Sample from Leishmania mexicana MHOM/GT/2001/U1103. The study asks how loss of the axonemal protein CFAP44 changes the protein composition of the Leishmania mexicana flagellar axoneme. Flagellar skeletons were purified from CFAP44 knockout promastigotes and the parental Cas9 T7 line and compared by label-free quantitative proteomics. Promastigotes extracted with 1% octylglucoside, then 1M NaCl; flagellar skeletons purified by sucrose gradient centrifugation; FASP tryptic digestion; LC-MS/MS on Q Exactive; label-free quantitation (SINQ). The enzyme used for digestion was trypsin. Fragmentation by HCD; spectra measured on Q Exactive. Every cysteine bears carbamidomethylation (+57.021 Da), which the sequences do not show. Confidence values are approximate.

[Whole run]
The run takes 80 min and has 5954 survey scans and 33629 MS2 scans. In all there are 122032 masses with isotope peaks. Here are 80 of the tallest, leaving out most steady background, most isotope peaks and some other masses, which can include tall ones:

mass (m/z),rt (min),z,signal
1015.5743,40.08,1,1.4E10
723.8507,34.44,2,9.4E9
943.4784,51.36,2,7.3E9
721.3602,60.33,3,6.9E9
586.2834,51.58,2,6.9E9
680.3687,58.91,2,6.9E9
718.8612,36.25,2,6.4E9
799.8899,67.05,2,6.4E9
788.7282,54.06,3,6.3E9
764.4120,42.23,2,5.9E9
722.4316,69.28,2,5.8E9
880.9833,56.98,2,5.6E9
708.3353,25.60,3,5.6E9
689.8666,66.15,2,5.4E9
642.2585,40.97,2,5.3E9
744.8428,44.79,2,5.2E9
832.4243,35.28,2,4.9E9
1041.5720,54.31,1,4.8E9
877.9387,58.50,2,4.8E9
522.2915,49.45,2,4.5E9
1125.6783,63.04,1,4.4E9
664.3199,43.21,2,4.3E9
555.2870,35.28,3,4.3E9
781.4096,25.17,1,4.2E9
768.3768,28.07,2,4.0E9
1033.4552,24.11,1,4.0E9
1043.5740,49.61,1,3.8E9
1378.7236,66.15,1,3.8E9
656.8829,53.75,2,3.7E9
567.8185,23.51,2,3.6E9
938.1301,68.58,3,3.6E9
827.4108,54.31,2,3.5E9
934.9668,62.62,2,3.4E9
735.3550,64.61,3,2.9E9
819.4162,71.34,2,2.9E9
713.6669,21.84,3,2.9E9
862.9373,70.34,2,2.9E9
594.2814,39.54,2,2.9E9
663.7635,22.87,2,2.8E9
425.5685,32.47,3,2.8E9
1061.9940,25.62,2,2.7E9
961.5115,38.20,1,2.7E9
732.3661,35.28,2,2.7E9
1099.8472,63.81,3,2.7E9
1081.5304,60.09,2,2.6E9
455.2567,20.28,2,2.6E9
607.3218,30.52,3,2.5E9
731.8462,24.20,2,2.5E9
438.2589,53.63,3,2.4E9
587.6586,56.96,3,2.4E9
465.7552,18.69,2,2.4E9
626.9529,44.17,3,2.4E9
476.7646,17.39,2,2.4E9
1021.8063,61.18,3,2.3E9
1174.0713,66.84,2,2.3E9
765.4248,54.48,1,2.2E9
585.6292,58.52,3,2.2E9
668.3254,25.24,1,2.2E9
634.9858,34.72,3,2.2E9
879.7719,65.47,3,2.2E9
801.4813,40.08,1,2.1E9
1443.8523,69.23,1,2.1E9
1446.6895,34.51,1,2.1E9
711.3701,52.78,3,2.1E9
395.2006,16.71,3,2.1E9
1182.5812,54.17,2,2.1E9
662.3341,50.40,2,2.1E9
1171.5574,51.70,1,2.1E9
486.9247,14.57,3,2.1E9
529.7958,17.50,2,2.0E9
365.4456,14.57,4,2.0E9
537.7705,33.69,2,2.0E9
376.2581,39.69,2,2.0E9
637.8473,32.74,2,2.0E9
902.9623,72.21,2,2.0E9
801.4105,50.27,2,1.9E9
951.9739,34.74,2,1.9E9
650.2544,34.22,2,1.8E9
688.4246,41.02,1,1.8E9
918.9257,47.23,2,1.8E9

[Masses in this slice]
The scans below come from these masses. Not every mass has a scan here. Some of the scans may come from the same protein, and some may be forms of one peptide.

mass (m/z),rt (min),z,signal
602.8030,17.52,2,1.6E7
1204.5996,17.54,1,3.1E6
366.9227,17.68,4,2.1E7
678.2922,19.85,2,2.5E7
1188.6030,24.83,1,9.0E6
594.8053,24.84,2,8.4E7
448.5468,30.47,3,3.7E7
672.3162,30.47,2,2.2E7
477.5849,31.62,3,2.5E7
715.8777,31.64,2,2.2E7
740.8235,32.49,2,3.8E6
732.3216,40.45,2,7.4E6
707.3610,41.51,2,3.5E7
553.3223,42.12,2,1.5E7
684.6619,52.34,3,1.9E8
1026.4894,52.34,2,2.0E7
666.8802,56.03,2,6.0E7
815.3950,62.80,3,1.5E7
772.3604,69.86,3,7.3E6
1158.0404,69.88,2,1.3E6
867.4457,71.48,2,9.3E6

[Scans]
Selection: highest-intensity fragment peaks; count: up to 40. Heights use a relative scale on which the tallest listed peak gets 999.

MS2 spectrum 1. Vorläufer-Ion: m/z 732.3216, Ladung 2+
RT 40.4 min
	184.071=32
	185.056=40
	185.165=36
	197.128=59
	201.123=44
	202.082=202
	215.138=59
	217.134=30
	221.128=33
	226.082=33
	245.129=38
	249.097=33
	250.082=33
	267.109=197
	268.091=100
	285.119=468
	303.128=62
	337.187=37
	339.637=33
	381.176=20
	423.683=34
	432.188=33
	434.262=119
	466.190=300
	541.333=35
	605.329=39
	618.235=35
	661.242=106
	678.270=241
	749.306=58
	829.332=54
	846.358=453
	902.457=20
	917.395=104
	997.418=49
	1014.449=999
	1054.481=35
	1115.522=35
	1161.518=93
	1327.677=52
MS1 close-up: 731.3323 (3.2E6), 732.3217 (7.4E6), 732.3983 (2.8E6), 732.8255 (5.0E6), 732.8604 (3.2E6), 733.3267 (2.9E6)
Proposed sequence: NSTFPAPAPDMCR
How sure: 99%
From: EF-hand domain-containing protein (LMXM_08_1120, E9AMI2)
What each peak is: 184.07 is b2-H2O, 185.06 is b2-NH3, 202.08 is b2, 217.13 is internal FP-CO, 245.13 is internal FP, 285.12 is b3-H2O, 303.13 is b3, 337.19 is internal PAPA, 381.18 is internal PAPD, 423.68 is y7++, 432.19 is b4-H2O, 466.19 is y3, 661.24 is y5-NH3, 678.27 is y5, 749.31 is y6, 829.33 is y7-NH3, 846.36 is y7, 917.40 is y8, 997.42 is y9-NH3, 1014.45 is y9, 1161.52 is y10

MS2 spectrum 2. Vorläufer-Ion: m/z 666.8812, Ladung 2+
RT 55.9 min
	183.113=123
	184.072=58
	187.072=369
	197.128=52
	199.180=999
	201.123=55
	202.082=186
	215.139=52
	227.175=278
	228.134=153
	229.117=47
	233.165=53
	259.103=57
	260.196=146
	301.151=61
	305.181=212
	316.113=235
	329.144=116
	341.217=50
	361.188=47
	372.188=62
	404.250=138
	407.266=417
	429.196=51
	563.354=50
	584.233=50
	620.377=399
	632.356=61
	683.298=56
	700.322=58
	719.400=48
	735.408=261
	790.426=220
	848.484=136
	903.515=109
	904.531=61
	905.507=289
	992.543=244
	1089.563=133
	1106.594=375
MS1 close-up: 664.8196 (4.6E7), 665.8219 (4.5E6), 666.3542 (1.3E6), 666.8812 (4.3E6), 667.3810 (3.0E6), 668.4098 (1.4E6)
Proposed sequence: IINSGLDGGVFLK
How sure: 99%
From: EF-hand domain-containing protein (LMXM_08_1120, E9AMI2)
What each peak is: 184.07 is internal NS-H2O, 199.18 is a2, 201.12 is internal LD-CO, 202.08 is internal NS, 227.18 is b2, 228.13 is internal IN, 229.12 is internal LD, 259.10 is internal NSG, 260.20 is y2, 329.14 is internal DGGV, 341.22 is b3, 361.19 is internal GGVF, 372.19 is internal INSG, 407.27 is y3, 563.35 is y5, 620.38 is y6, 735.41 is y7, 848.48 is y8, 905.51 is y9, 992.54 is y10, 1089.56 is y11-NH3, 1106.59 is y11

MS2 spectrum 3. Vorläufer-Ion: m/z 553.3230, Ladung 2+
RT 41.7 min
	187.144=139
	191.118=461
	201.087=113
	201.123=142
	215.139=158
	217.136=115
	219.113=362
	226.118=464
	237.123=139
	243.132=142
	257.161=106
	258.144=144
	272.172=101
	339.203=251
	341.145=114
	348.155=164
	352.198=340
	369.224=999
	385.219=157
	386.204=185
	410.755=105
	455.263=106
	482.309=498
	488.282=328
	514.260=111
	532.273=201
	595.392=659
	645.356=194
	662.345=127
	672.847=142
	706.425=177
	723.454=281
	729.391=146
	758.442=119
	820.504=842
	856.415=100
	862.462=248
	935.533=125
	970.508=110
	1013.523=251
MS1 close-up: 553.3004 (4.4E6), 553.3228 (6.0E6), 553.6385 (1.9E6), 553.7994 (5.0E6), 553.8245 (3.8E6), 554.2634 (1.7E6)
Proposed sequence: AVDPQLLPPR
How sure: 99%
From: EF-hand domain-containing protein (LMXM_08_1120, E9AMI2)
What each peak is: 226.12 is internal PQ, 258.14 is a3, 272.17 is y2, 339.20 is internal PQL, 341.15 is internal DPQ, 352.20 is y3-NH3, 369.22 is y3, 410.76 is y7++, 482.31 is y4, 595.39 is y5, 706.43 is y6-NH3, 723.45 is y6, 820.50 is y7, 935.53 is y8

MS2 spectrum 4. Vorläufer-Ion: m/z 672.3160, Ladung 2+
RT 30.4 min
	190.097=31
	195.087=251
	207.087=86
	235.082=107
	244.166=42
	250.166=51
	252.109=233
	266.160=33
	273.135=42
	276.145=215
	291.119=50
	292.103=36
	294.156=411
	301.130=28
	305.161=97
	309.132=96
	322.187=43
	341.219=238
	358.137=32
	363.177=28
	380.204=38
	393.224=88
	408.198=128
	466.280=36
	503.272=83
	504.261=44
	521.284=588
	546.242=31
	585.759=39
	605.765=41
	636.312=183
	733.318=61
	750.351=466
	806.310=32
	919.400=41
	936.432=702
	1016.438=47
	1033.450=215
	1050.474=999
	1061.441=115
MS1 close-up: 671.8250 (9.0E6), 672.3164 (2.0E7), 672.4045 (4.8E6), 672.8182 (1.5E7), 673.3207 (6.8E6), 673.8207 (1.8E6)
Proposed sequence: VGHNWNDQAFR
How sure: 99%
From: EF-hand domain-containing protein (LMXM_08_1120, E9AMI2)
What each peak is: 195.09 is internal GH, 252.11 is internal HN, 266.16 is a3, 273.14 is internal NW-CO, 276.15 is b3-H2O, 294.16 is b3, 301.13 is internal NW, 305.16 is y2-NH3, 309.13 is internal GHN, 322.19 is y2, 358.14 is internal NDQ, 380.20 is a4, 393.22 is y3, 408.20 is b4, 503.27 is y4-H2O, 504.26 is y4-NH3, 521.28 is y4, 585.76 is y9-NH3++, 636.31 is y5, 750.35 is y6, 919.40 is y7-NH3, 936.43 is y7, 1033.45 is y8-NH3, 1050.47 is y8

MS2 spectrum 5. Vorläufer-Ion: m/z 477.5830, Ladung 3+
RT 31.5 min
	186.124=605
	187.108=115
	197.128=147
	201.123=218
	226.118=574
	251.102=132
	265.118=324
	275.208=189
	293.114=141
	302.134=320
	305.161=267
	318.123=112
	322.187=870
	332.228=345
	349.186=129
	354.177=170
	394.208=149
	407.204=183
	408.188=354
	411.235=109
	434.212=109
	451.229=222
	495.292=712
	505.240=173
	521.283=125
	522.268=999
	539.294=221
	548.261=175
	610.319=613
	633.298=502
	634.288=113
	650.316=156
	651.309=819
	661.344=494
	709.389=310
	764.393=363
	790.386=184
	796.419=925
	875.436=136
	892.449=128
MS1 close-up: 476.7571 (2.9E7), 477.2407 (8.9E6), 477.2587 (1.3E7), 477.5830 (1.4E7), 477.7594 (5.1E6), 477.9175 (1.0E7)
Proposed sequence: QGKPQQLEAEFR
How sure: 99%
From: EF-hand domain-containing protein (LMXM_08_1120, E9AMI2)
What each peak is: 186.12 is internal GK, 226.12 is y3++, 305.16 is y2-NH3, 322.19 is y2, 354.18 is internal PQQ, 394.21 is b4-NH3, 411.24 is b4, 451.23 is y3, 505.24 is y4-NH3, 521.28 is b5-H2O, 522.27 is y4, 539.29 is b5, 633.30 is y5-H2O, 634.29 is y5-NH3, 651.31 is y5, 764.39 is y6, 892.45 is y7

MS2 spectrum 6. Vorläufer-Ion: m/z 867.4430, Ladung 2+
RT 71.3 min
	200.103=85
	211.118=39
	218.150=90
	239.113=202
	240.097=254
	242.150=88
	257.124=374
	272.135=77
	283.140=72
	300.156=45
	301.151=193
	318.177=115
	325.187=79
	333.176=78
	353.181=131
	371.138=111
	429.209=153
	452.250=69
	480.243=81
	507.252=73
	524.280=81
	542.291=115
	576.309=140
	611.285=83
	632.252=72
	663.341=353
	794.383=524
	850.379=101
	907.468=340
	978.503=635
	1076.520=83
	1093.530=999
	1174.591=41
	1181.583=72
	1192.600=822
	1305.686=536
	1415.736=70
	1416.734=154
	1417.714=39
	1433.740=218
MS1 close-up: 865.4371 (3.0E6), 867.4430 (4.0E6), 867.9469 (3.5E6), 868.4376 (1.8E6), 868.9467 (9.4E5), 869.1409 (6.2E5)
Proposed sequence: TAQQLVDALMSSSLNR
How sure: 99%
From: EF-hand domain-containing protein (LMXM_08_1120, E9AMI2)
What each peak is: 200.10 is internal AQ, 242.15 is internal QL, 257.12 is internal QQ, 272.14 is y2-NH3, 283.14 is b3-H2O, 300.16 is internal DAL, 301.15 is b3, 429.21 is b4, 524.28 is b5-H2O, 542.29 is b5, 576.31 is y5, 663.34 is y6, 794.38 is y7, 907.47 is y8, 978.50 is y9, 1093.53 is y10, 1174.59 is y11-H2O, 1192.60 is y11, 1305.69 is y12, 1415.74 is y13-H2O, 1433.74 is y13

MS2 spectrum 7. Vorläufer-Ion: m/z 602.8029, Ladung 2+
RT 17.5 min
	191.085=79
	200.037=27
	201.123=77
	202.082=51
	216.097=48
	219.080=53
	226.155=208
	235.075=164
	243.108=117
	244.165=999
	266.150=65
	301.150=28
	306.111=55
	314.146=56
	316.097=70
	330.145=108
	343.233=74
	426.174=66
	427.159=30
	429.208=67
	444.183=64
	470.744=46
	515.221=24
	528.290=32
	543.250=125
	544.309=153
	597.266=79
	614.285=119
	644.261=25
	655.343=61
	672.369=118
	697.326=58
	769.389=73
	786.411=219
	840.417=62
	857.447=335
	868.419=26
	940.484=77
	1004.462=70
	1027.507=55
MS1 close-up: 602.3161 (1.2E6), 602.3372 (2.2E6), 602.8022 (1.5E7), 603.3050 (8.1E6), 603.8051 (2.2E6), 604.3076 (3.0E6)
Proposed sequence: LSM(ox)ANQSNVPK
How sure: 99%
From: EF-hand domain-containing protein (LMXM_08_1120, E9AMI2)
What each peak is: 191.09 is internal M(ox)A-CO, 201.12 is b2, 202.08 is internal SN, 216.10 is internal QS, 219.08 is internal M(ox)A, 226.16 is y2-H2O, 235.08 is internal SM(ox), 243.11 is internal NQ, 244.17 is y2, 301.15 is internal SNV, 306.11 is internal SM(ox)A, 314.15 is internal ANQ, 330.15 is b3-H2O, 343.23 is y3, 429.21 is internal QSNV, 444.18 is internal NQSN, 544.31 is y5, 655.34 is y6-NH3, 672.37 is y6, 769.39 is y7-NH3, 786.41 is y7, 840.42 is y8-NH3, 857.45 is y8, 940.48 is y9-CH4SO

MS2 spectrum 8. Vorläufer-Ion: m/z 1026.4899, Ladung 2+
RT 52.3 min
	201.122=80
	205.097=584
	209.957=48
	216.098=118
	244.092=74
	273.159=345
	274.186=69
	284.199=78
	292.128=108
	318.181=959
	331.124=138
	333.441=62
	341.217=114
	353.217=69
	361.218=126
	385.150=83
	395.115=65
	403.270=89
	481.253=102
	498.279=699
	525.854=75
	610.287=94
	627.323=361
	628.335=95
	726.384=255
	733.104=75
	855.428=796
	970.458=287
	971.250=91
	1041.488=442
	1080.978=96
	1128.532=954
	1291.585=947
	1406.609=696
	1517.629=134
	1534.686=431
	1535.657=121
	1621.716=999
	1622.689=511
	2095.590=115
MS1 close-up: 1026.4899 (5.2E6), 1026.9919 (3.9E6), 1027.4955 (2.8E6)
Proposed sequence: FGLLSQDYSADEVEHSVR
How sure: 99%
From: EF-hand domain-containing protein (LMXM_08_1120, E9AMI2)
What each peak is: 201.12 is internal LS, 205.10 is b2, 216.10 is internal SQ, 244.09 is internal QD, 274.19 is y2, 284.20 is internal GLL, 318.18 is b3, 331.12 is internal SQD, 361.22 is y3, 481.25 is y4-NH3, 498.28 is y4, 610.29 is y5-NH3, 627.32 is y5, 628.34 is b6-H2O, 726.38 is y6, 855.43 is y7, 970.46 is y8, 1041.49 is y9, 1128.53 is y10, 1291.59 is y11, 1406.61 is y12, 1517.63 is y13-NH3, 1534.69 is y13, 1621.72 is y14

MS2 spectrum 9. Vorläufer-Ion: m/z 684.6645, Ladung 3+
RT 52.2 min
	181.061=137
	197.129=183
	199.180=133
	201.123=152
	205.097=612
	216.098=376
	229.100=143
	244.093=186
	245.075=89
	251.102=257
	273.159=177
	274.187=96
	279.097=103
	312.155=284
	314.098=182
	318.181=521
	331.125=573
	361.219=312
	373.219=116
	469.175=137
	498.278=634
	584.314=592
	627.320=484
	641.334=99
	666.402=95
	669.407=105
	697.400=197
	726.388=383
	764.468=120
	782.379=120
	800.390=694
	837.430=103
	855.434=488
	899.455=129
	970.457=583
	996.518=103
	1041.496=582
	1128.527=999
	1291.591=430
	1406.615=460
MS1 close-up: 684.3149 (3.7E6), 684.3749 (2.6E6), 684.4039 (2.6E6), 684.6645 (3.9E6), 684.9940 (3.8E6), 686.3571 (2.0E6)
Same neutral mass as scan 8, in a different charge state and at about the same time. The peaks in common include that scan's y5, y6, y7, y8, y9, y10, y11 and y12.
Proposed sequence: FGLLSQDYSADEVEHSVR
How sure: 99%
From: EF-hand domain-containing protein (LMXM_08_1120, E9AMI2)
What each peak is: 201.12 is internal LS, 205.10 is b2, 216.10 is internal SQ, 244.09 is internal QD, 245.08 is internal DE, 251.10 is internal YS, 274.19 is y2, 279.10 is internal DY, 318.18 is b3, 331.13 is internal SQD, 361.22 is y3, 498.28 is y4, 627.32 is y5, 726.39 is y6, 855.43 is y7, 970.46 is y8, 1041.50 is y9, 1128.53 is y10, 1291.59 is y11, 1406.62 is y12

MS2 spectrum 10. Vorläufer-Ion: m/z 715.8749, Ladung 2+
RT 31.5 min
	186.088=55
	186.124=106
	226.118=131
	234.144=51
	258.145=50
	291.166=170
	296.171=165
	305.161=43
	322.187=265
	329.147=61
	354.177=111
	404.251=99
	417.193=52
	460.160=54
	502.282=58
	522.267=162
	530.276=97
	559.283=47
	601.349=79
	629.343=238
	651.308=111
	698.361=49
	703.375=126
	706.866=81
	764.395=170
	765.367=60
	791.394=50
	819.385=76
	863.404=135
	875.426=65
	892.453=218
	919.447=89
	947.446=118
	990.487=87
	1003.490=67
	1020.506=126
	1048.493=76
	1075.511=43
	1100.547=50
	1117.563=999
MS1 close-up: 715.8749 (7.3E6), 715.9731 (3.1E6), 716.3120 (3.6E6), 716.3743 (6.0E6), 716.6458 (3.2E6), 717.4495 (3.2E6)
The same neutral mass as scan 5, at another charge and at about the same time. Shared peaks include scan 5's y2, y4, y5, y6 and y7.
Proposed sequence: QGKPQQLEAEFR
How sure: 99%
From: EF-hand domain-containing protein (LMXM_08_1120, E9AMI2)
What each peak is: 186.09 is b2, 186.12 is internal GK, 226.12 is internal PQ, 296.17 is b3-H2O, 305.16 is y2-NH3, 322.19 is y2, 354.18 is internal PQQ, 522.27 is y4, 559.28 is y9++, 651.31 is y5, 706.87 is prec-H2O++, 764.40 is y6, 875.43 is y7-NH3, 892.45 is y7, 1003.49 is y8-NH3, 1020.51 is y8, 1100.55 is y9-NH3, 1117.56 is y9

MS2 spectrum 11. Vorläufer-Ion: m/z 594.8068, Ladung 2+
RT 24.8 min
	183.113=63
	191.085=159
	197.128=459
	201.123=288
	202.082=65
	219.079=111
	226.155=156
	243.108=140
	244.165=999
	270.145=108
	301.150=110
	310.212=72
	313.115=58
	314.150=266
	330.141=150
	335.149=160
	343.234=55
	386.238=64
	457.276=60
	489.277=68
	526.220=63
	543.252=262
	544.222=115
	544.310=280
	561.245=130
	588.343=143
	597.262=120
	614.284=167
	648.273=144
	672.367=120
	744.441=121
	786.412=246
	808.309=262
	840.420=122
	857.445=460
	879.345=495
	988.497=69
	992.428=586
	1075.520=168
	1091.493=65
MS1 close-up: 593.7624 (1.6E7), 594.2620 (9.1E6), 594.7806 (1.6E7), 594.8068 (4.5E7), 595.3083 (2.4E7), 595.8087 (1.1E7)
Against scan 7, this peptide measures about 15.99 Da lighter. Recurring here: that scan's b2, y2, y3, y5, y6, y7 and y8.
Proposed sequence: LSMANQSNVPK
How sure: 99%
From: EF-hand domain-containing protein (LMXM_08_1120, E9AMI2)
What each peak is: 183.11 is b2-H2O, 191.09 is internal SM-CO, 197.13 is internal VP, 201.12 is b2, 202.08 is internal SN, 219.08 is internal SM, 226.16 is y2-H2O, 243.11 is internal NQ, 244.17 is y2, 301.15 is internal SNV, 314.15 is b3-H2O, 330.14 is internal NQS, 343.23 is y3, 457.28 is y4, 544.31 is y5, 672.37 is y6, 786.41 is y7, 840.42 is y8-NH3, 857.45 is y8, 988.50 is y9, 1075.52 is y10

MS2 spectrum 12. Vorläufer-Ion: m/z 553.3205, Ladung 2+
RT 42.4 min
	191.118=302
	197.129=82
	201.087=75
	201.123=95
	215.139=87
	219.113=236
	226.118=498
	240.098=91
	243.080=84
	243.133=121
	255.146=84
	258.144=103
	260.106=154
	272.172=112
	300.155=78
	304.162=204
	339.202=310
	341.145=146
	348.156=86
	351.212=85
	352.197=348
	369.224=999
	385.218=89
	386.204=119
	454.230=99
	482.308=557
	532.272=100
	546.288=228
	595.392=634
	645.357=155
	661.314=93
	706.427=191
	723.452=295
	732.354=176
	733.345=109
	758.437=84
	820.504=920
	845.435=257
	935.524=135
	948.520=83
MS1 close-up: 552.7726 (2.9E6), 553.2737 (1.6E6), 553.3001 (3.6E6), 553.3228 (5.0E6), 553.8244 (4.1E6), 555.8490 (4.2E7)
The same precursor as scan 3. Shared peaks include that scan's y2, y3, y4, y5, y6, y7 and y8.
Proposed sequence: AVDPQLLPPR
How sure: 99%
From: EF-hand domain-containing protein (LMXM_08_1120, E9AMI2)
What each peak is: 226.12 is internal PQ, 255.15 is y2-NH3, 258.14 is a3, 272.17 is y2, 339.20 is internal PQL, 341.15 is internal DPQ, 351.21 is y3-H2O, 352.20 is y3-NH3, 369.22 is y3, 454.23 is internal DPQL, 482.31 is y4, 595.39 is y5, 706.43 is y6-NH3, 723.45 is y6, 820.50 is y7, 935.52 is y8
Looks chimeric with: MQLADLEER, 2+, precursor 552.77. Ions: 260.11 is b2, 304.16 is y2, 546.29 is y4, 661.31 is y5, 732.35 is y6, 845.44 is y7

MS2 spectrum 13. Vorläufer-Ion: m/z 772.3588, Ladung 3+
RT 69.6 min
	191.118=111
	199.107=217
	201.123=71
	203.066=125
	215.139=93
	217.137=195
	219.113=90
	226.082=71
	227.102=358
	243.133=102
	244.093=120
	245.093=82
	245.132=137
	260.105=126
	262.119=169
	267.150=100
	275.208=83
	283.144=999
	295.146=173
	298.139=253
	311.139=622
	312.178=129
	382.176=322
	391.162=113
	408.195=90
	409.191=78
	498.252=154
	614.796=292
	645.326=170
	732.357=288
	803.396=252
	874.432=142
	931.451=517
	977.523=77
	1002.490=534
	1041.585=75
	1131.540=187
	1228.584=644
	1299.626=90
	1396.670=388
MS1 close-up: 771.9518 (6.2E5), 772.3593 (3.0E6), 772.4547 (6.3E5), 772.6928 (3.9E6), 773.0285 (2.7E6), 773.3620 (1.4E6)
Proposed sequence: FYAFFNEPAPEAGAASFWHR
How sure: 99%
From: EF-hand domain-containing protein (LMXM_08_1120, E9AMI2)
What each peak is: 191.12 is internal AF-CO, 199.11 is internal EP-CO, 219.11 is internal AF, 226.08 is internal NE-H2O, 227.10 is internal EP, 244.09 is internal NE, 262.12 is internal FN, 267.15 is internal FF-CO, 283.14 is a2, 295.15 is internal FF, 298.14 is internal EPA, 311.14 is b2, 312.18 is y2, 382.18 is b3, 391.16 is internal FNE, 498.25 is y3, 614.80 is y11++, 645.33 is y4, 732.36 is y5, 803.40 is y6, 874.43 is y7, 931.45 is y8, 1002.49 is y9, 1131.54 is y10, 1228.58 is y11, 1299.63 is y12, 1396.67 is y13

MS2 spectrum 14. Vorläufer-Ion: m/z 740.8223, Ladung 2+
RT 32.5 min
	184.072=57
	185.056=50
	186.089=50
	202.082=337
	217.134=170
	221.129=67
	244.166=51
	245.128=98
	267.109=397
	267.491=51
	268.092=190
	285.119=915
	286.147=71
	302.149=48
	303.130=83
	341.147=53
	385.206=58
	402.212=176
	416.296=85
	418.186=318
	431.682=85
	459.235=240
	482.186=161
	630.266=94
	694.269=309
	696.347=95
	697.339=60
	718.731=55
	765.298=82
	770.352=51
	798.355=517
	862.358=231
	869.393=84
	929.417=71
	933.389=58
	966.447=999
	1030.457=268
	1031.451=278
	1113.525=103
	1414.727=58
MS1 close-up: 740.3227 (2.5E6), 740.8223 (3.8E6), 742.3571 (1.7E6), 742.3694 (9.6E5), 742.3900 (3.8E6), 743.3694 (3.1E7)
Proposed sequence: NSTFPAPAPDM(ox)CR at M+1
How sure: 99%
From: EF-hand domain-containing protein (LMXM_08_1120, E9AMI2)
What each peak is: 184.07 is b2-H2O, 185.06 is b2-NH3, 202.08 is b2, 285.12 is b3-H2O, 303.13 is b3, 418.19 is y3-CH4SO, 431.68 is y7++, 482.19 is y3, 630.27 is y5-CH4SO, 694.27 is y5, 697.34 is b7-H2O, 765.30 is y6, 798.36 is y7-CH4SO, 862.36 is y7, 869.39 is y8-CH4SO, 933.39 is y8, 966.45 is y9-CH4SO, 1030.46 is y9, 1031.45 is y9 M+1

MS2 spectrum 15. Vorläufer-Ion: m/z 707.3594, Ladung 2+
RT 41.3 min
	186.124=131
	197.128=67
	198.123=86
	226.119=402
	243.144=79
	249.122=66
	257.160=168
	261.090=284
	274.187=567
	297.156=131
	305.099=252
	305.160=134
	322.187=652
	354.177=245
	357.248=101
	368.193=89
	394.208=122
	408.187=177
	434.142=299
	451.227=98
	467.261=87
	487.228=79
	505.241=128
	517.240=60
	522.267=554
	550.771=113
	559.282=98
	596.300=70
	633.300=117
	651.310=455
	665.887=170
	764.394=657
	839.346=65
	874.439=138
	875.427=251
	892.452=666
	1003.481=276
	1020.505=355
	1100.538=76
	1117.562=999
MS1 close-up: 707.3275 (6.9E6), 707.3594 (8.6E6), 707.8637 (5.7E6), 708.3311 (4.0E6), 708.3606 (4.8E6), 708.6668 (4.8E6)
Compared with scan 5, the neutral mass is about 17.02 Da lighter. Shared peaks include that scan's y2, y3, y5 and y6. Moved by the same mass: that scan's b4 to 394.21, b5 to 522.27.
Proposed sequence: (pyro)-QGKPQQLEAEFR
How sure: 99%
From: EF-hand domain-containing protein (LMXM_08_1120, E9AMI2)
What each peak is: 186.12 is internal GK, 198.12 is internal PQ-CO, 226.12 is internal PQ, 297.16 is b3, 305.16 is y2-NH3, 322.19 is y2, 354.18 is internal PQQ, 394.21 is b4, 451.23 is y3, 467.26 is internal PQQL, 505.24 is b5-NH3, 522.27 is b5, 550.77 is y9-NH3++, 559.28 is y9++, 596.30 is internal PQQLE, 633.30 is b6-NH3, 651.31 is y5, 764.39 is y6, 874.44 is b8-H2O, 875.43 is b8-NH3, 892.45 is b8, 1003.48 is y8-NH3, 1020.51 is y8, 1100.54 is y9-NH3, 1117.56 is y9

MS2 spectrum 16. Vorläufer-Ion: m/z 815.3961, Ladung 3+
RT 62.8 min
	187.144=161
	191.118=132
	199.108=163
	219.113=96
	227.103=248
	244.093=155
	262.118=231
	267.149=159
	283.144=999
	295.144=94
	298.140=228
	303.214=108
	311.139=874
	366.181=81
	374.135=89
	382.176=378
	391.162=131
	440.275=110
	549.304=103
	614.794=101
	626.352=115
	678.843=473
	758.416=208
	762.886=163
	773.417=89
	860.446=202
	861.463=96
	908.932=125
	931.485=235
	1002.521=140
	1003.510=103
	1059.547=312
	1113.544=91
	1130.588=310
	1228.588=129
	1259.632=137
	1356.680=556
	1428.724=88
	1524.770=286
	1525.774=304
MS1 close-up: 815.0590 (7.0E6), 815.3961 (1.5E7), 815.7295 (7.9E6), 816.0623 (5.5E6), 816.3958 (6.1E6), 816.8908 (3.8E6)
Proposed sequence: FYAFFNEPAPEAGAASFWHRK at M+1
How sure: 98%
From: EF-hand domain-containing protein (LMXM_08_1120, E9AMI2)
What each peak is: 191.12 is internal AF-CO, 199.11 is internal EP-CO, 219.11 is internal AF, 227.10 is internal EP, 244.09 is internal NE, 262.12 is internal FN, 267.15 is internal FF-CO, 283.14 is a2, 295.14 is internal FF, 298.14 is internal EPA, 303.21 is y2, 311.14 is b2, 366.18 is internal AFF, 382.18 is b3, 391.16 is internal FNE, 440.28 is y3, 626.35 is y4, 678.84 is y12++, 762.89 is y14++, 773.42 is y5, 860.45 is y6, 931.49 is y7, 1002.52 is y8, 1059.55 is y9, 1113.54 is y10-NH3, 1130.59 is y10, 1259.63 is y11, 1356.68 is y12, 1524.77 is y14, 1525.77 is y14 M+1

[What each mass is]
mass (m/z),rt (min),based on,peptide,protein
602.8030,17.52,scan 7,LSM(ox)ANQSNVPK,EF-hand domain-containing protein (E9AMI2)
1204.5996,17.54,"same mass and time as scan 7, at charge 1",LSM(ox)ANQSNVPK,EF-hand domain-containing protein (E9AMI2)
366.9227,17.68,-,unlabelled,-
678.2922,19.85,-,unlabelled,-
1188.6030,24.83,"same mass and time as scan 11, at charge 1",LSMANQSNVPK,EF-hand domain-containing protein (E9AMI2)
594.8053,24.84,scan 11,LSMANQSNVPK,EF-hand domain-containing protein (E9AMI2)
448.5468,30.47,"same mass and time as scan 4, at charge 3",VGHNWNDQAFR,EF-hand domain-containing protein (E9AMI2)
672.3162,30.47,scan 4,VGHNWNDQAFR,EF-hand domain-containing protein (E9AMI2)
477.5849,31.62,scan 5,QGKPQQLEAEFR,EF-hand domain-containing protein (E9AMI2)
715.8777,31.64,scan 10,QGKPQQLEAEFR,EF-hand domain-containing protein (E9AMI2)
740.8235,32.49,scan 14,NSTFPAPAPDM(ox)CR at M+1,EF-hand domain-containing protein (E9AMI2)
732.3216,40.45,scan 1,NSTFPAPAPDMCR,EF-hand domain-containing protein (E9AMI2)
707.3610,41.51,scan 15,(pyro)-QGKPQQLEAEFR,EF-hand domain-containing protein (E9AMI2)
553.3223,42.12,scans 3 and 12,AVDPQLLPPR,EF-hand domain-containing protein (E9AMI2)
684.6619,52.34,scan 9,FGLLSQDYSADEVEHSVR,EF-hand domain-containing protein (E9AMI2)
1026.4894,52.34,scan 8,FGLLSQDYSADEVEHSVR,EF-hand domain-containing protein (E9AMI2)
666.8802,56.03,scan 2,IINSGLDGGVFLK,EF-hand domain-containing protein (E9AMI2)
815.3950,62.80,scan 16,FYAFFNEPAPEAGAASFWHRK at M+1,EF-hand domain-containing protein (E9AMI2)
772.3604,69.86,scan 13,FYAFFNEPAPEAGAASFWHR,EF-hand domain-containing protein (E9AMI2)
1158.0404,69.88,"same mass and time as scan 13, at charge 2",FYAFFNEPAPEAGAASFWHR,EF-hand domain-containing protein (E9AMI2)
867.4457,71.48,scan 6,TAQQLVDALMSSSLNR,EF-hand domain-containing protein (E9AMI2)

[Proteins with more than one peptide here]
- Scans 1, 2, 3, 4, 5, 6, 7, 8, 9, 10, 11, 12, 13, 14, 15 and 16: 10 peptides of EF-hand domain-containing protein (LMXM_08_1120, E9AMI2). These scans cover residues 9-19, 24-44, 47-58, 68-96, 121-141, 160-172 and 257-274 of its 861 residues.